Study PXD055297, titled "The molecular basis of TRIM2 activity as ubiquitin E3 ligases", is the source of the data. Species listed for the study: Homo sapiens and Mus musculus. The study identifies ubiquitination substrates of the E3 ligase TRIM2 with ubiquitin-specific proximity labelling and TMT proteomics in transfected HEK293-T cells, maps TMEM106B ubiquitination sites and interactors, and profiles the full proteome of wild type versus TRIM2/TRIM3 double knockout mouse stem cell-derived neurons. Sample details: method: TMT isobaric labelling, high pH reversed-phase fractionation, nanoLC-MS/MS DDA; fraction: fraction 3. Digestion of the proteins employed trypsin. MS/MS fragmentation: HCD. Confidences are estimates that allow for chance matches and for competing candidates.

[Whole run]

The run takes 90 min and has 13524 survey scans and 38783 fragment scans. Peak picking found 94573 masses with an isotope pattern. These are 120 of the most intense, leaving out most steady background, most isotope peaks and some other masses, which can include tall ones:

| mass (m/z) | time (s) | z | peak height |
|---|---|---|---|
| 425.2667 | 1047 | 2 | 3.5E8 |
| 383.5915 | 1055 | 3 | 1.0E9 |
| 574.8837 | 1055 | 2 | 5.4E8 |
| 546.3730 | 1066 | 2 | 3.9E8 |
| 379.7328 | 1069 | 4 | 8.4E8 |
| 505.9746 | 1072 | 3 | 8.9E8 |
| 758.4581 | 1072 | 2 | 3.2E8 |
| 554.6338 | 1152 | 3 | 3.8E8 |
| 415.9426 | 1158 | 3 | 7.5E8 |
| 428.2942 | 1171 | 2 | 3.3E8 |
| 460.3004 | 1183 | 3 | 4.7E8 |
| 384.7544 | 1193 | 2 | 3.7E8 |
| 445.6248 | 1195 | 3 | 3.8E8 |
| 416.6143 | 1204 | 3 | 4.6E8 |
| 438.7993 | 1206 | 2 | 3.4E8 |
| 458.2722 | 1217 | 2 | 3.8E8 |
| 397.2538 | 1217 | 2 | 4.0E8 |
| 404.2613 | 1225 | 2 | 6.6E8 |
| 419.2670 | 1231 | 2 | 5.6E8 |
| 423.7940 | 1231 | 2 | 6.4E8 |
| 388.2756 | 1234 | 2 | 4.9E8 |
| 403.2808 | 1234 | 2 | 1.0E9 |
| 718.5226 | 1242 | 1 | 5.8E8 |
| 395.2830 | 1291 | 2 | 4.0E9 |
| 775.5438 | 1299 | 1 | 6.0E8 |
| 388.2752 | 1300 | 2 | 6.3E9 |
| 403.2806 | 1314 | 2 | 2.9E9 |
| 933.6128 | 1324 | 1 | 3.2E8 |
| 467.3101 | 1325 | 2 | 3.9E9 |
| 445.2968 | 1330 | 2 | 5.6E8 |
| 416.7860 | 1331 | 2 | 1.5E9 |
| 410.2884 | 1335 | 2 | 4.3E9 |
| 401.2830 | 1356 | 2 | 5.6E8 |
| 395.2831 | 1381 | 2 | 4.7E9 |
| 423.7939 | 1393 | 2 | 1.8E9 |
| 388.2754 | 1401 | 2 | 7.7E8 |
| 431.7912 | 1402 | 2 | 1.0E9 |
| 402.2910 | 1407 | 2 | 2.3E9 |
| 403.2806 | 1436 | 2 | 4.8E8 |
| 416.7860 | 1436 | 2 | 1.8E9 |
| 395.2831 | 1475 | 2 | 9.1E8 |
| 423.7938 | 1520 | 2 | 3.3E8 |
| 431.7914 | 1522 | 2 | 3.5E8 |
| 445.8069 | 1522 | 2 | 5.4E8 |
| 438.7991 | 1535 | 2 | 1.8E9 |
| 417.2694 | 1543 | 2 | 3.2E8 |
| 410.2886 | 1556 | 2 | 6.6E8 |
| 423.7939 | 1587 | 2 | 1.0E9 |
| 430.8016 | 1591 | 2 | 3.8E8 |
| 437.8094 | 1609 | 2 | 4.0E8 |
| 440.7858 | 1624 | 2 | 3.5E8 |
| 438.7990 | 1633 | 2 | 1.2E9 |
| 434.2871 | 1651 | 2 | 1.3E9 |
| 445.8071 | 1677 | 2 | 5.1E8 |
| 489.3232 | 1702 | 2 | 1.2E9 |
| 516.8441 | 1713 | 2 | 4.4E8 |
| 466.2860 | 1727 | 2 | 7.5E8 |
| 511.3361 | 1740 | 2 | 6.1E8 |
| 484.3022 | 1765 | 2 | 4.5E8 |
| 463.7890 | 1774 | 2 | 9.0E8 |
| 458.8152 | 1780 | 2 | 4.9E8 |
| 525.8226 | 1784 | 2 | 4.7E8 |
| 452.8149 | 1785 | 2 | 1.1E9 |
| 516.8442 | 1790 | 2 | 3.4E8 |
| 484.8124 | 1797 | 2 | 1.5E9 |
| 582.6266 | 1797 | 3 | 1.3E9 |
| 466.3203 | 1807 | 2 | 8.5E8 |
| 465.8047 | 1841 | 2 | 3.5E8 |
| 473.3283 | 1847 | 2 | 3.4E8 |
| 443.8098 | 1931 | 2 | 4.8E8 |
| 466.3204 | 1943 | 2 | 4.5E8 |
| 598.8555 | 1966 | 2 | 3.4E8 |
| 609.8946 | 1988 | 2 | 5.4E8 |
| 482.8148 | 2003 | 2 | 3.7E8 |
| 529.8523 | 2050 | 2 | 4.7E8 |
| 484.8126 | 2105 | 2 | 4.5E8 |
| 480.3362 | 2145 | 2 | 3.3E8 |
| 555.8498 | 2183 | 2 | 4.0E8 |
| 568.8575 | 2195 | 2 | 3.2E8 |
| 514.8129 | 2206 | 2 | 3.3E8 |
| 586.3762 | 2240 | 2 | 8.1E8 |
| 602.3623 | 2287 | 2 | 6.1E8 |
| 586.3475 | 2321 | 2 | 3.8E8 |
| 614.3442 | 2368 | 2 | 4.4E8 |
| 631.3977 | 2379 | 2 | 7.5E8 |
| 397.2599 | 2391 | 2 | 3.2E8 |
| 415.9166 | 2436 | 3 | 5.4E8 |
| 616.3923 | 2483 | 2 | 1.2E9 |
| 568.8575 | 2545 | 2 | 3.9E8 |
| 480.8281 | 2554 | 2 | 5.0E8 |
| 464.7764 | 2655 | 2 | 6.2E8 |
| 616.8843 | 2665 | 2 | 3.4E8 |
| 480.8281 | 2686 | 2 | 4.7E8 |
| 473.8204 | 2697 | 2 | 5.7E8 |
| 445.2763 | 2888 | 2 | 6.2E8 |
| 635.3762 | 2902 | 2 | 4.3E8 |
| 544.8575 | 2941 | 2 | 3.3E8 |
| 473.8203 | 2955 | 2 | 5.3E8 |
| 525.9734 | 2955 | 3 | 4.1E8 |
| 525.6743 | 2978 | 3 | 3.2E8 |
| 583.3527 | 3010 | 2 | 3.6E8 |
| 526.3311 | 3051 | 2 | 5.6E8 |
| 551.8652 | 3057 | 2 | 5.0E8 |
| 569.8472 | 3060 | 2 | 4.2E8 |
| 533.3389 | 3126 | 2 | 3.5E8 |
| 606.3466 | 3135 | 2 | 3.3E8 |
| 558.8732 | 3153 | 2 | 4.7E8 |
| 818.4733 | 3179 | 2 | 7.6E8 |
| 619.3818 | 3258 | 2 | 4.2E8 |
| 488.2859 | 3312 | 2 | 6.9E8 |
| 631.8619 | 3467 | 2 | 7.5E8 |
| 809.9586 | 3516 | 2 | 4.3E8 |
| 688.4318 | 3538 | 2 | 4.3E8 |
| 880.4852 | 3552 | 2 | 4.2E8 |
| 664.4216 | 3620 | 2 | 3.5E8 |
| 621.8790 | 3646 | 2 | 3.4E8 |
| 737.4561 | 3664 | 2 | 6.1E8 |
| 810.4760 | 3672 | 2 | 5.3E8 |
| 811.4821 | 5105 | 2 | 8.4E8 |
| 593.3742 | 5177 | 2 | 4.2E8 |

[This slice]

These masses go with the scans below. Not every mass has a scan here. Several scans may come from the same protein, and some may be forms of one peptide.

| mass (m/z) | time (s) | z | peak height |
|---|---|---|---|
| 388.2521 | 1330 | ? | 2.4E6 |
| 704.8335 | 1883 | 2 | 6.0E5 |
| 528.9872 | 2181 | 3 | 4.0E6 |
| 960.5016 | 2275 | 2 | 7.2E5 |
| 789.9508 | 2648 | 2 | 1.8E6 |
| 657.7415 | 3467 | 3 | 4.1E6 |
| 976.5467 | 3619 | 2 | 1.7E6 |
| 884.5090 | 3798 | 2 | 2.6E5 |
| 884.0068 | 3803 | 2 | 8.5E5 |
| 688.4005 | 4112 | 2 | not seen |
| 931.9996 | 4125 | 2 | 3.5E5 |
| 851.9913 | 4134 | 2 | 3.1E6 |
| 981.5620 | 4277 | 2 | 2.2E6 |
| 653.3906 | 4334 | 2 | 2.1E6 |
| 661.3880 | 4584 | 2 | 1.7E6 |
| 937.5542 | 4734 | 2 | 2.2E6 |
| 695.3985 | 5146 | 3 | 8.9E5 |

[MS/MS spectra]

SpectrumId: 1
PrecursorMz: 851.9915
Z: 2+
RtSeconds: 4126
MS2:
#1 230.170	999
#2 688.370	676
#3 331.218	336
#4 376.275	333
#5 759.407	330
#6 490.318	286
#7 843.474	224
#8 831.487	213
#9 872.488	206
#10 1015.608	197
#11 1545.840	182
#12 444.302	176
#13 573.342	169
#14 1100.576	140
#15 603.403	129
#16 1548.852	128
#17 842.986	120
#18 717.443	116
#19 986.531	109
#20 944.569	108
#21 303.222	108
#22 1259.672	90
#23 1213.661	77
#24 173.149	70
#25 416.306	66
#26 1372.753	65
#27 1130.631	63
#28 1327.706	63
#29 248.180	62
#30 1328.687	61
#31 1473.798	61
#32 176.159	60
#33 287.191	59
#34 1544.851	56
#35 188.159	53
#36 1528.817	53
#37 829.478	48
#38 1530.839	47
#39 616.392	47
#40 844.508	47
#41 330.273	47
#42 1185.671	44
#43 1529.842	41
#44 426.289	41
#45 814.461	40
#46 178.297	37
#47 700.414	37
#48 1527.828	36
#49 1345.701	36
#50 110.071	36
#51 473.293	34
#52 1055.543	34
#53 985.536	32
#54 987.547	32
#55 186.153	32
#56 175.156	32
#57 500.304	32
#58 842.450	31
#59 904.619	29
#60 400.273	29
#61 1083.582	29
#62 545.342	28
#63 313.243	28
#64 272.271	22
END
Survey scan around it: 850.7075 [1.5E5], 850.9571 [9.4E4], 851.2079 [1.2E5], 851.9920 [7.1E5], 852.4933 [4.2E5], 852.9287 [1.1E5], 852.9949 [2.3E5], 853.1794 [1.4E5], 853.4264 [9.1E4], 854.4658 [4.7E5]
Rank 1: [TMT6plex]-TLEDAINNLNK[TMT6plex]
Estimated confidence: 99%
From: Nesprin-2 (Syne2, Q6ZWQ0)
Peaks accounted for: whole tag 230.170; b4 688.370; b1 331.218; y1 376.275; b5 759.407; y2 490.318; p-NH3^2 843.474; y5 831.487; b6 872.488; y7 1015.608; b2 444.302; b3 573.342; b8 1100.576; y3 603.403; p-H2O^2 842.986; y4 717.443; b7 986.531; y6 944.569; a1 303.222; y9 1259.672; b9 1213.661; a2 416.306; y10 1372.753; y8 1130.631; b10 1327.706; a9 1185.671; b2-H2O 426.289; y5-NH3 814.461; y4-NH3 700.414; y2-NH3 473.293

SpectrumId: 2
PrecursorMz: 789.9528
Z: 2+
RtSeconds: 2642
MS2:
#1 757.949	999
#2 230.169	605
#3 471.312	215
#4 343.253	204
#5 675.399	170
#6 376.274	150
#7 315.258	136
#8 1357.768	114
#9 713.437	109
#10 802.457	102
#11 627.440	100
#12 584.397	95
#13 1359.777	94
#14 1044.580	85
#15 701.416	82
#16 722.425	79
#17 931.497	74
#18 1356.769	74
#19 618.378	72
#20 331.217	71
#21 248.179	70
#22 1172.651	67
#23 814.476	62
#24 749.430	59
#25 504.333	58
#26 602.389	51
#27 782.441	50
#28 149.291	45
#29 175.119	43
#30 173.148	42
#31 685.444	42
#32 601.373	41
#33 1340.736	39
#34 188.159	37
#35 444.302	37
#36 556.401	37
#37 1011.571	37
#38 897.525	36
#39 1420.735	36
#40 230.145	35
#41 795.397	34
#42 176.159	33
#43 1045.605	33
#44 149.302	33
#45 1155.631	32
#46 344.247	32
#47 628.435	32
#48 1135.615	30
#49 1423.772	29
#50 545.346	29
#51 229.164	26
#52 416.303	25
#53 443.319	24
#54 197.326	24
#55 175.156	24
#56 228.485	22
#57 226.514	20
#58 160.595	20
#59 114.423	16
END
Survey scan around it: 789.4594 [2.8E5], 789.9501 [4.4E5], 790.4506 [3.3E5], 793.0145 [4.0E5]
Rank 1: [TMT6plex]-LQLETM[Oxidation]NQK[TMT6plex]
Estimated confidence: 99%
From: Nesprin-2 (Syne2, Q6ZWQ0)
Peaks accounted for: p-CH4SO^2 757.949; whole tag 230.169; b2 471.312; b1 343.253; y1 376.274; a1 315.258; b4 713.437; y5-CH4SO 802.457; b3 584.397; y7-CH4SO 1044.580; y4-CH4SO 701.416; y6-CH4SO 931.497; y3 618.378; y8-CH4SO 1172.651; y2 504.333; a4 685.444; a3 556.401; b6-CH4SO 897.525; a2 443.319

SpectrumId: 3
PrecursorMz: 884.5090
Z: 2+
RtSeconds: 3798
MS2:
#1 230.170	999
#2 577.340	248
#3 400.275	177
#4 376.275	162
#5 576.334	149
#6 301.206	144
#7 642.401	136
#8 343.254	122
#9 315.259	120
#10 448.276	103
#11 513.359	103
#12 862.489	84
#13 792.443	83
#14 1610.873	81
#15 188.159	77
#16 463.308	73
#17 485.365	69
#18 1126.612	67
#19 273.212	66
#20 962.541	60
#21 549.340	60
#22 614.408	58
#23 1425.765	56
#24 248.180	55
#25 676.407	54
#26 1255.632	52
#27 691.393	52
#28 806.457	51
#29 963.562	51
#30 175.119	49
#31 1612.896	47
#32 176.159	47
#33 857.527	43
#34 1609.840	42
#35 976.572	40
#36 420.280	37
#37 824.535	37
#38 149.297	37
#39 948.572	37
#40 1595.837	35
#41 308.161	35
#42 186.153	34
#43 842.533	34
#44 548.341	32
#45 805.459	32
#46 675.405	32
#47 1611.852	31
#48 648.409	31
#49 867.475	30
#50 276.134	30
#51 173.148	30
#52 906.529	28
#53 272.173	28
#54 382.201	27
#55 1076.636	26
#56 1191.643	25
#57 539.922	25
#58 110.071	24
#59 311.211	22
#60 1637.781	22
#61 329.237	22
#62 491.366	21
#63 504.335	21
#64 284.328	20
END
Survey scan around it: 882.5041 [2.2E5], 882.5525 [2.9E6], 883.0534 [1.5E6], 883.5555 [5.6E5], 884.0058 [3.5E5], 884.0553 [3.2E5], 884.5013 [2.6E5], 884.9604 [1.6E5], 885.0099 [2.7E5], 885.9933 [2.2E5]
Rank 1: [TMT6plex]-LSDFLTLGGGNSK[TMT6plex] picked at isotope +1
Estimated confidence: 85%
Next best: something else (15%)
From: Nesprin-2 (Syne2, Q6ZWQ0)
Peaks accounted for: whole tag 230.170; y3 577.340; y1 376.275; b1 343.254; a1 315.259; y2 463.308; y8 962.541; y5 691.393; b5 iso1 806.457; b5 805.459; b6 906.529; b8 1076.636

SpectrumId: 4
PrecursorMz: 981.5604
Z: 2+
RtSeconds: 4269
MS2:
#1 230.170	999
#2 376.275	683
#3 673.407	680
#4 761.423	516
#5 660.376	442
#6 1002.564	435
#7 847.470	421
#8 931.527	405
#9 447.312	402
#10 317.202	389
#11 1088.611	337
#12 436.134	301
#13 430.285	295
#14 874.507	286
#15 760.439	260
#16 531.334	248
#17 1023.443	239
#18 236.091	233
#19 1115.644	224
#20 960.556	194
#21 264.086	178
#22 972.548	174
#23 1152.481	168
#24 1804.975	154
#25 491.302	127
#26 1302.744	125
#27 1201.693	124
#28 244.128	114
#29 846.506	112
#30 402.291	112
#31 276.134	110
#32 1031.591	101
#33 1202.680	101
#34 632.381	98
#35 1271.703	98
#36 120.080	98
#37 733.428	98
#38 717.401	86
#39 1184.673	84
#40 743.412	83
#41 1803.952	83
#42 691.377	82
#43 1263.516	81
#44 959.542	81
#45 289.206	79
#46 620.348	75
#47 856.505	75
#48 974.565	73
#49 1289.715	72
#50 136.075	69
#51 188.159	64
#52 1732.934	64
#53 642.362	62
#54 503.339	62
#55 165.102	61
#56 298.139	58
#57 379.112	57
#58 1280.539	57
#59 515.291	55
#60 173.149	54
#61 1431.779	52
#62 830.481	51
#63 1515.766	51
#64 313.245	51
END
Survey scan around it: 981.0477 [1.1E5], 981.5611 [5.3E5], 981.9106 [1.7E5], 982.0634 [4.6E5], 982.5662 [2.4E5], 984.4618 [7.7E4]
Rank 1: [TMT6plex]-SLTETLGAISSPEAK[TMT6plex]
Estimated confidence: 99%
From: Nesprin-2 (Syne2, Q6ZWQ0)
Peaks accounted for: whole tag 230.170; y1 376.275; y4 673.407; b5 761.423; b4 660.376; b8 1002.564; y6 847.470; b7 931.527; y2 447.312; b1 317.202; y9 1088.611; b2 430.285; b6 874.507; y5 760.439; b3 531.334; b9 1115.644; y7 960.556; p-H2O^2 972.548; y11 1302.744; y10 1201.693; a6 846.506; a2 402.291; y8 1031.591; b10 1202.680; a4 632.381; b11-H2O 1271.703; a5 733.428; b10-H2O 1184.673; b5-H2O 743.412; a1 289.206; a8 974.565; b11 1289.715; b4-H2O 642.362; a3 503.339; int. PEA 298.139; y12 1431.779

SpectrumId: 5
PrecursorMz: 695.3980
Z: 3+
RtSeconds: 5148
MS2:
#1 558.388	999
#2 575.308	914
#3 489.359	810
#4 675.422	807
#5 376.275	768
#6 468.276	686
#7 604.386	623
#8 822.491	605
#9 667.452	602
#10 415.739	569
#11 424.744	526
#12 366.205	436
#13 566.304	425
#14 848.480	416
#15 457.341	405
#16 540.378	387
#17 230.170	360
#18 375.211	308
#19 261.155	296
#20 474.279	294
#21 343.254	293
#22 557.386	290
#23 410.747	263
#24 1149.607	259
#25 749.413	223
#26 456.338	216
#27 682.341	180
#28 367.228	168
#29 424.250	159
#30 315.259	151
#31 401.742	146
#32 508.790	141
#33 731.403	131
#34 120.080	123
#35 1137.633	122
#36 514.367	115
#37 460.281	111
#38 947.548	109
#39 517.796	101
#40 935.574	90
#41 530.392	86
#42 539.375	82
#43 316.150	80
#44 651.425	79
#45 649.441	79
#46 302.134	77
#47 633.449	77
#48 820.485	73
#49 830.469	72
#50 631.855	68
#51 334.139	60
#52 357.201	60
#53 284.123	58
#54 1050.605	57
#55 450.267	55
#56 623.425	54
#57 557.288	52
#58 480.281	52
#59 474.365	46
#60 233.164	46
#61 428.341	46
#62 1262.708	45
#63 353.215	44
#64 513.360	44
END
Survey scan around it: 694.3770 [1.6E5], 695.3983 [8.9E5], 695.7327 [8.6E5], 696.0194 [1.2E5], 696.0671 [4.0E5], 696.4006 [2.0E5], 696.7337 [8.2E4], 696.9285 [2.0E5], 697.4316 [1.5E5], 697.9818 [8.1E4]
Rank 1: [TMT6plex]-HTPPSVVSDLFADIK[TMT6plex]
Estimated confidence: 99%
From: Nesprin-2 (Syne2, Q6ZWQ0)
Peaks accounted for: b9^2 575.308; y2 489.359; y4 675.422; y1 376.275; b2 468.276; y3 604.386; y5 822.491; b6-H2O^2 415.739; b6^2 424.744; b5-H2O^2 366.205; b9-H2O^2 566.304; b6 848.480; whole tag 230.170; b5^2 375.211; b7^2 474.279; b9 1149.607; b5 749.413; b1 367.228; b8-H2O^2 508.790; b5-H2O 731.403; imm F 120.080; y8 1137.633; b7 947.548; b8^2 517.796; y6 935.574; int. SDL 316.150; int. VSD 302.134; a6 820.485; b6-H2O 830.469; b10^2 631.855; int. FAD 334.139; int. VSD-H2O 284.123; y7 1050.605; b2-H2O 450.267; int. PPSVV 480.281

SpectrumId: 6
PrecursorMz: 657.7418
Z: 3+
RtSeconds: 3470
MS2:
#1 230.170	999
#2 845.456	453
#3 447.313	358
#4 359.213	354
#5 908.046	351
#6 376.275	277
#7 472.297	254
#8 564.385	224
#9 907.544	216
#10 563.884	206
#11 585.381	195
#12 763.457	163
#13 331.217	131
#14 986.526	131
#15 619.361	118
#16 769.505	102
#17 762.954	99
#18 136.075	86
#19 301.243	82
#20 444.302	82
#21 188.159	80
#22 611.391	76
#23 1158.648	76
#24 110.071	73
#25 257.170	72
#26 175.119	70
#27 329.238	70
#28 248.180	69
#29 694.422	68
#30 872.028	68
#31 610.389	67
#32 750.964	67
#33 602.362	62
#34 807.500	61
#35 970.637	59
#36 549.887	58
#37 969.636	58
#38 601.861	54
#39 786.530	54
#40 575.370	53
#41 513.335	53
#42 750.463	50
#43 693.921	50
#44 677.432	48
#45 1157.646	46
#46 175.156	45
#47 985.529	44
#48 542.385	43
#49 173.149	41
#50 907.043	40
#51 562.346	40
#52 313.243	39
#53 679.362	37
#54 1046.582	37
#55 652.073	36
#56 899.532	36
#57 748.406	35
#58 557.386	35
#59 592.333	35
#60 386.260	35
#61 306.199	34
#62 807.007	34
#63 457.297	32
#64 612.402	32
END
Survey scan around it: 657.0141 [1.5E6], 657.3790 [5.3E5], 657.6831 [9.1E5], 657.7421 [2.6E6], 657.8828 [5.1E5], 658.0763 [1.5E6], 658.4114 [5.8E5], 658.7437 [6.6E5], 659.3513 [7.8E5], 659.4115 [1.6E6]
Rank 1: [TMT6plex]-EIIALK[TMT6plex]PEGDAK[TMT6plex]
Estimated confidence: 99%
From: Nesprin-2 (Syne2, Q6ZWQ0)
Peaks accounted for: whole tag 230.170; y6 845.456; y2 447.313; b1 359.213; y1 376.275; b2 472.297; b6^2 iso1 564.385; b6^2 563.884; b3 585.381; b10^2 iso1 763.457; a1 331.217; y4 619.361; b5 769.505; b10^2 762.954; a2 444.302; y9^2 iso1 694.422; y10^2 iso1 750.964; y7^2 iso1 602.362; y7^2 601.861; y10^2 750.463; y9^2 693.921; int. ALK[TMT6plex] 542.385; y5 748.406; a3 557.386; y11^2 807.007

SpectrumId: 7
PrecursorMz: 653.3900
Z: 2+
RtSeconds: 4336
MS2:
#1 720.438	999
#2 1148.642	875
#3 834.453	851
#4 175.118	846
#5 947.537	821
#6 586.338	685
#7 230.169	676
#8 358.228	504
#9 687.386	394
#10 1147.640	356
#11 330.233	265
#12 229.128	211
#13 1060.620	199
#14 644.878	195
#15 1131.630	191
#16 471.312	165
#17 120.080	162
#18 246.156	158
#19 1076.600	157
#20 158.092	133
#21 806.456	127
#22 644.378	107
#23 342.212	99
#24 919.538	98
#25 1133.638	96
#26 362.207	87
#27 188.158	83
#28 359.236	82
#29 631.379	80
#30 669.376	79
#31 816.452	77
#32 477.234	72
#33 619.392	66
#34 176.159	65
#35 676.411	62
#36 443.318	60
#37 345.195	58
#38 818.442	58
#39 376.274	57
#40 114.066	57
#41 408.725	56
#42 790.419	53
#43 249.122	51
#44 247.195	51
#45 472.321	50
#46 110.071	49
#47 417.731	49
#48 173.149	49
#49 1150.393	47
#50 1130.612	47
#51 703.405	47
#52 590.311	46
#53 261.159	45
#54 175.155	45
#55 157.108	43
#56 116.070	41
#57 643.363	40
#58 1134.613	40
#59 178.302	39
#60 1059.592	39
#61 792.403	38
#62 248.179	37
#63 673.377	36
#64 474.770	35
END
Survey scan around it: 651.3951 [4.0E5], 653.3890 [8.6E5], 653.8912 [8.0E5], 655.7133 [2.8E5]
Rank 1: [TMT6plex]-QLDTFLIAR
Estimated confidence: 99%
From: Nesprin-2 (Syne2, Q6ZWQ0)
Peaks accounted for: y6 720.438; b5 834.453; y1 175.118; b6 947.537; b3 586.338; whole tag 230.169; b1 358.228; b4 687.386; a1 330.233; y2-NH3 229.128; b7 1060.620; p-NH3^2 644.878; b2 471.312; imm F 120.080; y2 246.156; y1-NH3 158.092; a5 806.456; p-H2O^2 644.378; y3-NH3 342.212; a6 919.538; int. TFL 362.207; y3 359.236; b4-H2O 669.376; int. LDTF 477.234; y5 619.392; a2 443.318; y7-NH3 818.442; int. TF 249.122; y4 472.321; y6-NH3 703.405; int. FL 261.159; y1-H2O 157.108

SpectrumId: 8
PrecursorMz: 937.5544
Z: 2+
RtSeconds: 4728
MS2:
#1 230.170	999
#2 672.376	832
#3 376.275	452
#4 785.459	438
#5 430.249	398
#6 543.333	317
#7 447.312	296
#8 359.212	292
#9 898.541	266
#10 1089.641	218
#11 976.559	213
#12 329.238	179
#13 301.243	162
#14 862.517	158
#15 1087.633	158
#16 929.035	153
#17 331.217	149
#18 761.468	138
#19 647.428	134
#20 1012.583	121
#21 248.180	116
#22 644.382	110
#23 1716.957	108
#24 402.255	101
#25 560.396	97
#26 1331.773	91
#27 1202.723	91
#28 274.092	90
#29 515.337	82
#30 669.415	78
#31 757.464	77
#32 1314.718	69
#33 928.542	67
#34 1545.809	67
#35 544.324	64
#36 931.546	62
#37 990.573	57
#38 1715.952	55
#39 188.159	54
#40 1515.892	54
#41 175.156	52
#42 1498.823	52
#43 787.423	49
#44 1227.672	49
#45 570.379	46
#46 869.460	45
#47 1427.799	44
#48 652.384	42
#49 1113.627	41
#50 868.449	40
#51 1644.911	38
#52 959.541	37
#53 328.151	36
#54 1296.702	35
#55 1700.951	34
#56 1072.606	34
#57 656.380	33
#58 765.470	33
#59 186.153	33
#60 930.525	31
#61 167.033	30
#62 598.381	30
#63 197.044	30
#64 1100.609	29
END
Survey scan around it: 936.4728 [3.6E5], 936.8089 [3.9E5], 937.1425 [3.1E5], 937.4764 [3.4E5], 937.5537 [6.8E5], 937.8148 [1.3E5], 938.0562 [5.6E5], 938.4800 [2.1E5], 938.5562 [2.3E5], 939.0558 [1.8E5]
Rank 1: [TMT6plex]-EALEILNTNSLAK[TMT6plex]
Estimated confidence: 99%
From: Nesprin-2 (Syne2, Q6ZWQ0)
Peaks accounted for: whole tag 230.170; b4 672.376; y1 376.275; b5 785.459; b2 430.249; b3 543.333; y2 447.312; b1 359.212; b6 898.541; y8 1089.641; y7 976.559; y6 862.517; p-NH3^2 929.035; a1 331.217; y5 761.468; y4 647.428; b7 1012.583; a4 644.382; a2 402.255; y3 560.396; y10 1331.773; y9 1202.723; a3 515.337; a5 757.464; b10 1314.718; p-H2O^2 928.542; y12 1515.892; b12 1498.823; b9 1227.672; b11 1427.799; b8 1113.627; y7-NH3 959.541; b10-H2O 1296.702

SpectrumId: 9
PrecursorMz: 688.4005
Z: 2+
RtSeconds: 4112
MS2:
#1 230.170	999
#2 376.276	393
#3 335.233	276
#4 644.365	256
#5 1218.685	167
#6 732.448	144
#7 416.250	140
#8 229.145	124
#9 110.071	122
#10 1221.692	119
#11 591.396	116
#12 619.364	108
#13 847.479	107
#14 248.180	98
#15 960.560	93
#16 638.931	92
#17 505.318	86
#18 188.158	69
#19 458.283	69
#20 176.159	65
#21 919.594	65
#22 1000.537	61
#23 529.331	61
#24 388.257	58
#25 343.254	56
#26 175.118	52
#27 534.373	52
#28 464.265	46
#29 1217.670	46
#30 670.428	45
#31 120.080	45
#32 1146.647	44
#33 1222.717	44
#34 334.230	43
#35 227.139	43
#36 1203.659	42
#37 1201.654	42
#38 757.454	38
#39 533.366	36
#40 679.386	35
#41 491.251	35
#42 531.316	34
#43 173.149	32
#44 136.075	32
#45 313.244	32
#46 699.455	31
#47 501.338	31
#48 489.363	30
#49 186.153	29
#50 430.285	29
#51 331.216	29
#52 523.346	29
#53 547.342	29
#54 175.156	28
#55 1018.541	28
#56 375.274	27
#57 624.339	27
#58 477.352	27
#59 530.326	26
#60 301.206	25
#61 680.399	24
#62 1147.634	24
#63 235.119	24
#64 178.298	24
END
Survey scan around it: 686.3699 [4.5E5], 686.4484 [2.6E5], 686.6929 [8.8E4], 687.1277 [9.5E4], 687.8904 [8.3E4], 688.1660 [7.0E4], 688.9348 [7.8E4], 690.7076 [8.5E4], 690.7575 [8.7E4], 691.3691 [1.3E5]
Rank 1: [TMT6plex]-WLDINEK[TMT6plex]
Estimated confidence: 99%
From: Nesprin-2 (Syne2, Q6ZWQ0)
Peaks accounted for: whole tag 230.170; y1 376.276; b3 644.365; y4 732.448; b1 416.250; y3 619.364; y5 847.479; y6 960.560; y2 505.318; b6 1000.537; b2 529.331; a1 388.257; b4 757.454; a2 501.338

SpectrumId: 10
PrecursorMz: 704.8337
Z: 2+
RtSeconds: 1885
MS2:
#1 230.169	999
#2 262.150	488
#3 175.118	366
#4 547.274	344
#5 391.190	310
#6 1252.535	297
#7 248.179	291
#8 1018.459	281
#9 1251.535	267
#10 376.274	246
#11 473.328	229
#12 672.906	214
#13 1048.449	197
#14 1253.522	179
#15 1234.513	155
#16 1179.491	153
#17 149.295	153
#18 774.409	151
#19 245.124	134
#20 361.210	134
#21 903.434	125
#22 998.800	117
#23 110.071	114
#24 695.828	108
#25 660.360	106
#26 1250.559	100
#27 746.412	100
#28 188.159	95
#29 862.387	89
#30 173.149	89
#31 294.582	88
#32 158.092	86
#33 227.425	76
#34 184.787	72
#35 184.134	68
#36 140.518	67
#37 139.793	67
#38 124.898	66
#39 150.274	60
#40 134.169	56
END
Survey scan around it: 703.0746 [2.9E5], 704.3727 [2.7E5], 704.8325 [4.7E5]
Rank 1: [TMT6plex]-MGELNEDESR
Estimated confidence: 99%
From: Nesprin-2 (Syne2, Q6ZWQ0)
Peaks accounted for: whole tag 230.169; y2 262.150; y1 175.118; b3 547.274; y3 391.190; b7 1018.459; y9 1048.449; b5 774.409; y2-NH3 245.124; b1 361.210; b6 903.434; p-H2O^2 695.828; b4 660.360; y7 862.387; y1-NH3 158.092

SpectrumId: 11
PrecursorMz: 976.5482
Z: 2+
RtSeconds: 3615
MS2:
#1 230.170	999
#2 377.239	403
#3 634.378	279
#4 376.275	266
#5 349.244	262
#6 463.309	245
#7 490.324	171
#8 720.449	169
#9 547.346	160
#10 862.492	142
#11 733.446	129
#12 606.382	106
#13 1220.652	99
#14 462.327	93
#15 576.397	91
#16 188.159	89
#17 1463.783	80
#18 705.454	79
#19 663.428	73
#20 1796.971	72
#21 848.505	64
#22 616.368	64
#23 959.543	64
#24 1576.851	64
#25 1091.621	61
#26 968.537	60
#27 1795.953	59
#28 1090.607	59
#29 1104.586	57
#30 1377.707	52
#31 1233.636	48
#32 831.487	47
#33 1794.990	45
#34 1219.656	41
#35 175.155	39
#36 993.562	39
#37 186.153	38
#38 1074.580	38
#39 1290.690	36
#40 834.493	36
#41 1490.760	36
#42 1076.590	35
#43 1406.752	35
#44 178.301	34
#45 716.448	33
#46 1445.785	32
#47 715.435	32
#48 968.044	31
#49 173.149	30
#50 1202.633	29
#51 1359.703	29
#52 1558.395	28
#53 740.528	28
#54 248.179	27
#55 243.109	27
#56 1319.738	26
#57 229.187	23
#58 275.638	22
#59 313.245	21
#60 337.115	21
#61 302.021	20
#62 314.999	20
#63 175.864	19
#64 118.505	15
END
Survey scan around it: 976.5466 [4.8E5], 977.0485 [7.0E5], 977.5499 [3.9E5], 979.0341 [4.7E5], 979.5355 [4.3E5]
Rank 1: [TMT6plex]-FLGSVENQQGSLSK[TMT6plex]
Estimated confidence: 99%
From: Nesprin-2 (Syne2, Q6ZWQ0)
Peaks accounted for: whole tag 230.170; b1 377.239; b4 634.378; y1 376.275; a1 349.244; y2 463.309; b2 490.324; y5 720.449; b3 547.346; b6 862.492; b5 733.446; a4 606.382; a2 462.327; y3 576.397; a5 705.454; y4 663.428; y6 848.505; b4-H2O 616.368; y7-NH3 959.543; y8 1090.607; b8 1104.586; y6-NH3 831.487; y9 1219.656; a6 834.493; b5-H2O 715.435; p-NH3^2 968.044; y9-NH3 1202.633; int. NQ 243.109

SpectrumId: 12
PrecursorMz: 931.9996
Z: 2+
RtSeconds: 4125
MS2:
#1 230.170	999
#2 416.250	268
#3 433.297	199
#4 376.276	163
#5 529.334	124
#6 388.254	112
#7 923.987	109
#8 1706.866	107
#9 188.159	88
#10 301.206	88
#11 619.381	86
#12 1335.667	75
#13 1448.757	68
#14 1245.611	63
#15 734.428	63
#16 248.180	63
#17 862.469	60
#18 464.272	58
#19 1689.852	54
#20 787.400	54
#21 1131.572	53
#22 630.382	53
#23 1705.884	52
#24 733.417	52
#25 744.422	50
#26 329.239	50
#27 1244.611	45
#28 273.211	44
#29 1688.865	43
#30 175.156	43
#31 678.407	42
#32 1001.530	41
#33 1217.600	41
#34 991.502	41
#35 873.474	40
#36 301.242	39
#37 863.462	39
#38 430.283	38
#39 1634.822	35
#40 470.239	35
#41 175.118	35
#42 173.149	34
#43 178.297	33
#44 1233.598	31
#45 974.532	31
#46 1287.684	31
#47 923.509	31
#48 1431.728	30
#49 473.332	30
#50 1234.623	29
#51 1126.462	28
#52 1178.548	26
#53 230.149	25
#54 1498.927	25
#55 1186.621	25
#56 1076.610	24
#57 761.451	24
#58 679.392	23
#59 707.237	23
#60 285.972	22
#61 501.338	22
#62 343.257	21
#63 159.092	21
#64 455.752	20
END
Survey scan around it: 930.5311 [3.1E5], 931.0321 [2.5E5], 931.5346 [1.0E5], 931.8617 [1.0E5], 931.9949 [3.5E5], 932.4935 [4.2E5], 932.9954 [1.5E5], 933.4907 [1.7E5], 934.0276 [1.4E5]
Rank 1: [TMT6plex]-WLTNQEENWGK[TMT6plex]
Estimated confidence: 90%
From: Nesprin-2 (Syne2, Q6ZWQ0)
Peaks accounted for: whole tag 230.170; b1 416.250; y2 433.297; y1 376.276; b2 529.334; a1 388.254; y3 619.381; b8 iso1 1245.611; y5 862.469; b3 630.382; y4 733.417; b4 744.422; b8 1244.611; b6 1001.530; y6 991.502; y8 1233.598; a2 501.338; imm W 159.092

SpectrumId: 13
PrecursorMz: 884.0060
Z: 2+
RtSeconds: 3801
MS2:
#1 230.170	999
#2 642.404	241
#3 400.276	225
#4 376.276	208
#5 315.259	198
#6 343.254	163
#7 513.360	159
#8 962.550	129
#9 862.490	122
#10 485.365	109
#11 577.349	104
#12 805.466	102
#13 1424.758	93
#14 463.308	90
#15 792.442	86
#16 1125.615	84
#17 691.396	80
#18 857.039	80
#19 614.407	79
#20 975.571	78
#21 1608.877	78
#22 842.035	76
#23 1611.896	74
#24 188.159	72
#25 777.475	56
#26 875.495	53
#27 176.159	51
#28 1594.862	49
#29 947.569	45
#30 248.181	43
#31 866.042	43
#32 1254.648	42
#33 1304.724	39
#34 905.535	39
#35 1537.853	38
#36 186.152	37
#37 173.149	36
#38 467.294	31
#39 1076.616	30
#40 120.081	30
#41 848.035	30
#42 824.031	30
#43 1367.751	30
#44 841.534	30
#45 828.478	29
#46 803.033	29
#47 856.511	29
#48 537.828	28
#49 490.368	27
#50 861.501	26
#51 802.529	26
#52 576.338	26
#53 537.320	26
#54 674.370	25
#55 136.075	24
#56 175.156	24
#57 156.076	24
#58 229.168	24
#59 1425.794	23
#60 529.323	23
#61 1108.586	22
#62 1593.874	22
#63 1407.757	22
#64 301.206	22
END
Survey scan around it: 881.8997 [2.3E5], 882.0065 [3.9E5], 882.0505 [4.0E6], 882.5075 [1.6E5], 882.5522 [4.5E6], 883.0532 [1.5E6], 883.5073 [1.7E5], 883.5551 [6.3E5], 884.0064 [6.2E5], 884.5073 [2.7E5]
Rank 1: [TMT6plex]-LSDFLTLGGGNSK[TMT6plex]
Estimated confidence: 99%
From: Nesprin-2 (Syne2, Q6ZWQ0)
Peaks accounted for: whole tag 230.170; y1 376.276; a1 315.259; b1 343.254; y8 962.550; y3 577.349; b5 805.466; y12 1424.758; y2 463.308; y5 691.396; a5 777.475; p-NH3^2 875.495; b8 1076.616; imm F 120.081; y7 861.501; b4-H2O 674.370

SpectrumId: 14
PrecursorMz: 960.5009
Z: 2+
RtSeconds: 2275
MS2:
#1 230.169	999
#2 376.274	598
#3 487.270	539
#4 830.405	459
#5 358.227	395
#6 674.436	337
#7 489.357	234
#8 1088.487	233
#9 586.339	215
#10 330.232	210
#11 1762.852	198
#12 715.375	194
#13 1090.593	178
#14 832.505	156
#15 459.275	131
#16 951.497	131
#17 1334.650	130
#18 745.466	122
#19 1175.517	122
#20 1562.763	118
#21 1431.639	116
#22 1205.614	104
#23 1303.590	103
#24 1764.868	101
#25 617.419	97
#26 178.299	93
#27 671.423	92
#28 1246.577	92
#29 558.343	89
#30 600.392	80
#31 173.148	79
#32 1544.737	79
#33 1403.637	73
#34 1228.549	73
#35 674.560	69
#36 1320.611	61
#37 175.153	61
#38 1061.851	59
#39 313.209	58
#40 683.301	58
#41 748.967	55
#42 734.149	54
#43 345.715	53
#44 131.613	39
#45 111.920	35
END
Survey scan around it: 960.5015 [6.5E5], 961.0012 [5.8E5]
Rank 1: [TMT6plex]-QEVEDEESAGQLK[TMT6plex]
Estimated confidence: 99%
From: Nesprin-2 (Syne2, Q6ZWQ0)
Peaks accounted for: whole tag 230.169; y1 376.274; b2 487.270; b5 830.405; b1 358.227; y4 674.436; y2 489.357; b7 1088.487; b3 586.339; a1 330.232; b4 715.375; y8 1090.593; y6 832.505; a2 459.275; p-H2O^2 951.497; y10 1334.650; y5 745.466; b8 1175.517; y12 1562.763; b11 1431.639; y9 1205.614; b10 1303.590; y3 617.419; a3 558.343; y3-NH3 600.392; b12 1544.737; a11 1403.637; b9-H2O 1228.549

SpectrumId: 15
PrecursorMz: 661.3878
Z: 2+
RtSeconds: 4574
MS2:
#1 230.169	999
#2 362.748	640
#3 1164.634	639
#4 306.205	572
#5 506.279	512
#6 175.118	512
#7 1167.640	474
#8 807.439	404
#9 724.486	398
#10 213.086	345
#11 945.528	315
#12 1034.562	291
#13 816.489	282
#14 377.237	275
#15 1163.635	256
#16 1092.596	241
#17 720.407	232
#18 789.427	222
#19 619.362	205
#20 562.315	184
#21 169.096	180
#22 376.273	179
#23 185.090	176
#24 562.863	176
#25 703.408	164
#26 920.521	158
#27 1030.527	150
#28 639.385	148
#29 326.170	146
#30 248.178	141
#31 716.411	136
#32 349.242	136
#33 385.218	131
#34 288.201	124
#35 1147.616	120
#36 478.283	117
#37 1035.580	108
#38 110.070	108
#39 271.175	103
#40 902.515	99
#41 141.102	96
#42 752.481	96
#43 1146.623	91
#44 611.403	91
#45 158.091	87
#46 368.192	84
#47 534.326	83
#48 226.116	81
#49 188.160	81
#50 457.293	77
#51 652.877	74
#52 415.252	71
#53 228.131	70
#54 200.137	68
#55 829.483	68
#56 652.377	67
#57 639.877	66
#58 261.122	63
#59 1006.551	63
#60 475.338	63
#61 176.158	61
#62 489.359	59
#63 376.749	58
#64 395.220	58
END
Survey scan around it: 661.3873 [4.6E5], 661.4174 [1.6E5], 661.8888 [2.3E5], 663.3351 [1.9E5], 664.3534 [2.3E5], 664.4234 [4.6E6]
Rank 1: [TMT6plex]-FEITSLNLR
Estimated confidence: 99%
From: Nesprin-2 (Syne2, Q6ZWQ0)
Peaks accounted for: whole tag 230.169; b2 506.279; y1 175.118; b5 807.439; y8 945.528; b7 1034.562; y7 816.489; b1 377.237; b4 720.407; b5-H2O 789.427; b3 619.362; y6 703.408; b6 920.521; a1 349.242; y3-NH3 385.218; y2 288.201; a2 478.283; y2-NH3 271.175; b6-H2O 902.515; y1-NH3 158.091; p-NH3^2 652.877; int. ITSL 415.252; p-H2O^2 652.377

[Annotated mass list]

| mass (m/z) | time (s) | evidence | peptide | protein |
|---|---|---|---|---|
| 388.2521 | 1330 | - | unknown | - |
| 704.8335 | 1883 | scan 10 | [TMT6plex]-MGELNEDESR | Syne2 |
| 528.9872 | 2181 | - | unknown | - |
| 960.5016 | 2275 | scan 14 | [TMT6plex]-QEVEDEESAGQLK[TMT6plex] | Syne2 |
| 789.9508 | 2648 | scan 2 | [TMT6plex]-LQLETM[Oxidation]NQK[TMT6plex] | Syne2 |
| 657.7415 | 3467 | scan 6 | [TMT6plex]-EIIALK[TMT6plex]PEGDAK[TMT6plex] | Syne2 |
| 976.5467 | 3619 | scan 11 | [TMT6plex]-FLGSVENQQGSLSK[TMT6plex] | Syne2 |
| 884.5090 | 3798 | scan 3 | [TMT6plex]-LSDFLTLGGGNSK[TMT6plex] picked at isotope +1 | Syne2 |
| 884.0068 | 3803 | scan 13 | [TMT6plex]-LSDFLTLGGGNSK[TMT6plex] | Syne2 |
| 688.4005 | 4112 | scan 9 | [TMT6plex]-WLDINEK[TMT6plex] | Syne2 |
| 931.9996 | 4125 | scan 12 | [TMT6plex]-WLTNQEENWGK[TMT6plex] | Syne2 |
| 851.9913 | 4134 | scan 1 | [TMT6plex]-TLEDAINNLNK[TMT6plex] | Syne2 |
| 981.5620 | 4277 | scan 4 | [TMT6plex]-SLTETLGAISSPEAK[TMT6plex] | Syne2 |
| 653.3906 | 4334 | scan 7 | [TMT6plex]-QLDTFLIAR | Syne2 |
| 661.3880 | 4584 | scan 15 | [TMT6plex]-FEITSLNLR | Syne2 |
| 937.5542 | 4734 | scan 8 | [TMT6plex]-EALEILNTNSLAK[TMT6plex] | Syne2 |
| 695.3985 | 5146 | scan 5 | [TMT6plex]-HTPPSVVSDLFADIK[TMT6plex] | Syne2 |

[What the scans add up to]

- Scans 1, 2, 3, 4, 5, 6, 7, 8, 9, 10, 11, 12, 13, 14 and 15: 14 peptides of Nesprin-2 (Syne2, Q6ZWQ0). These scans cover residues 48-62, 358-367, 714-726, 879-891, 1172-1180, 1305-1313, 1617-1623, 1868-1880, 1948-1958, 2075-2086, 2553-2566, 2691-2701, 3028-3036 and 3303-3317 of its 6874 residues.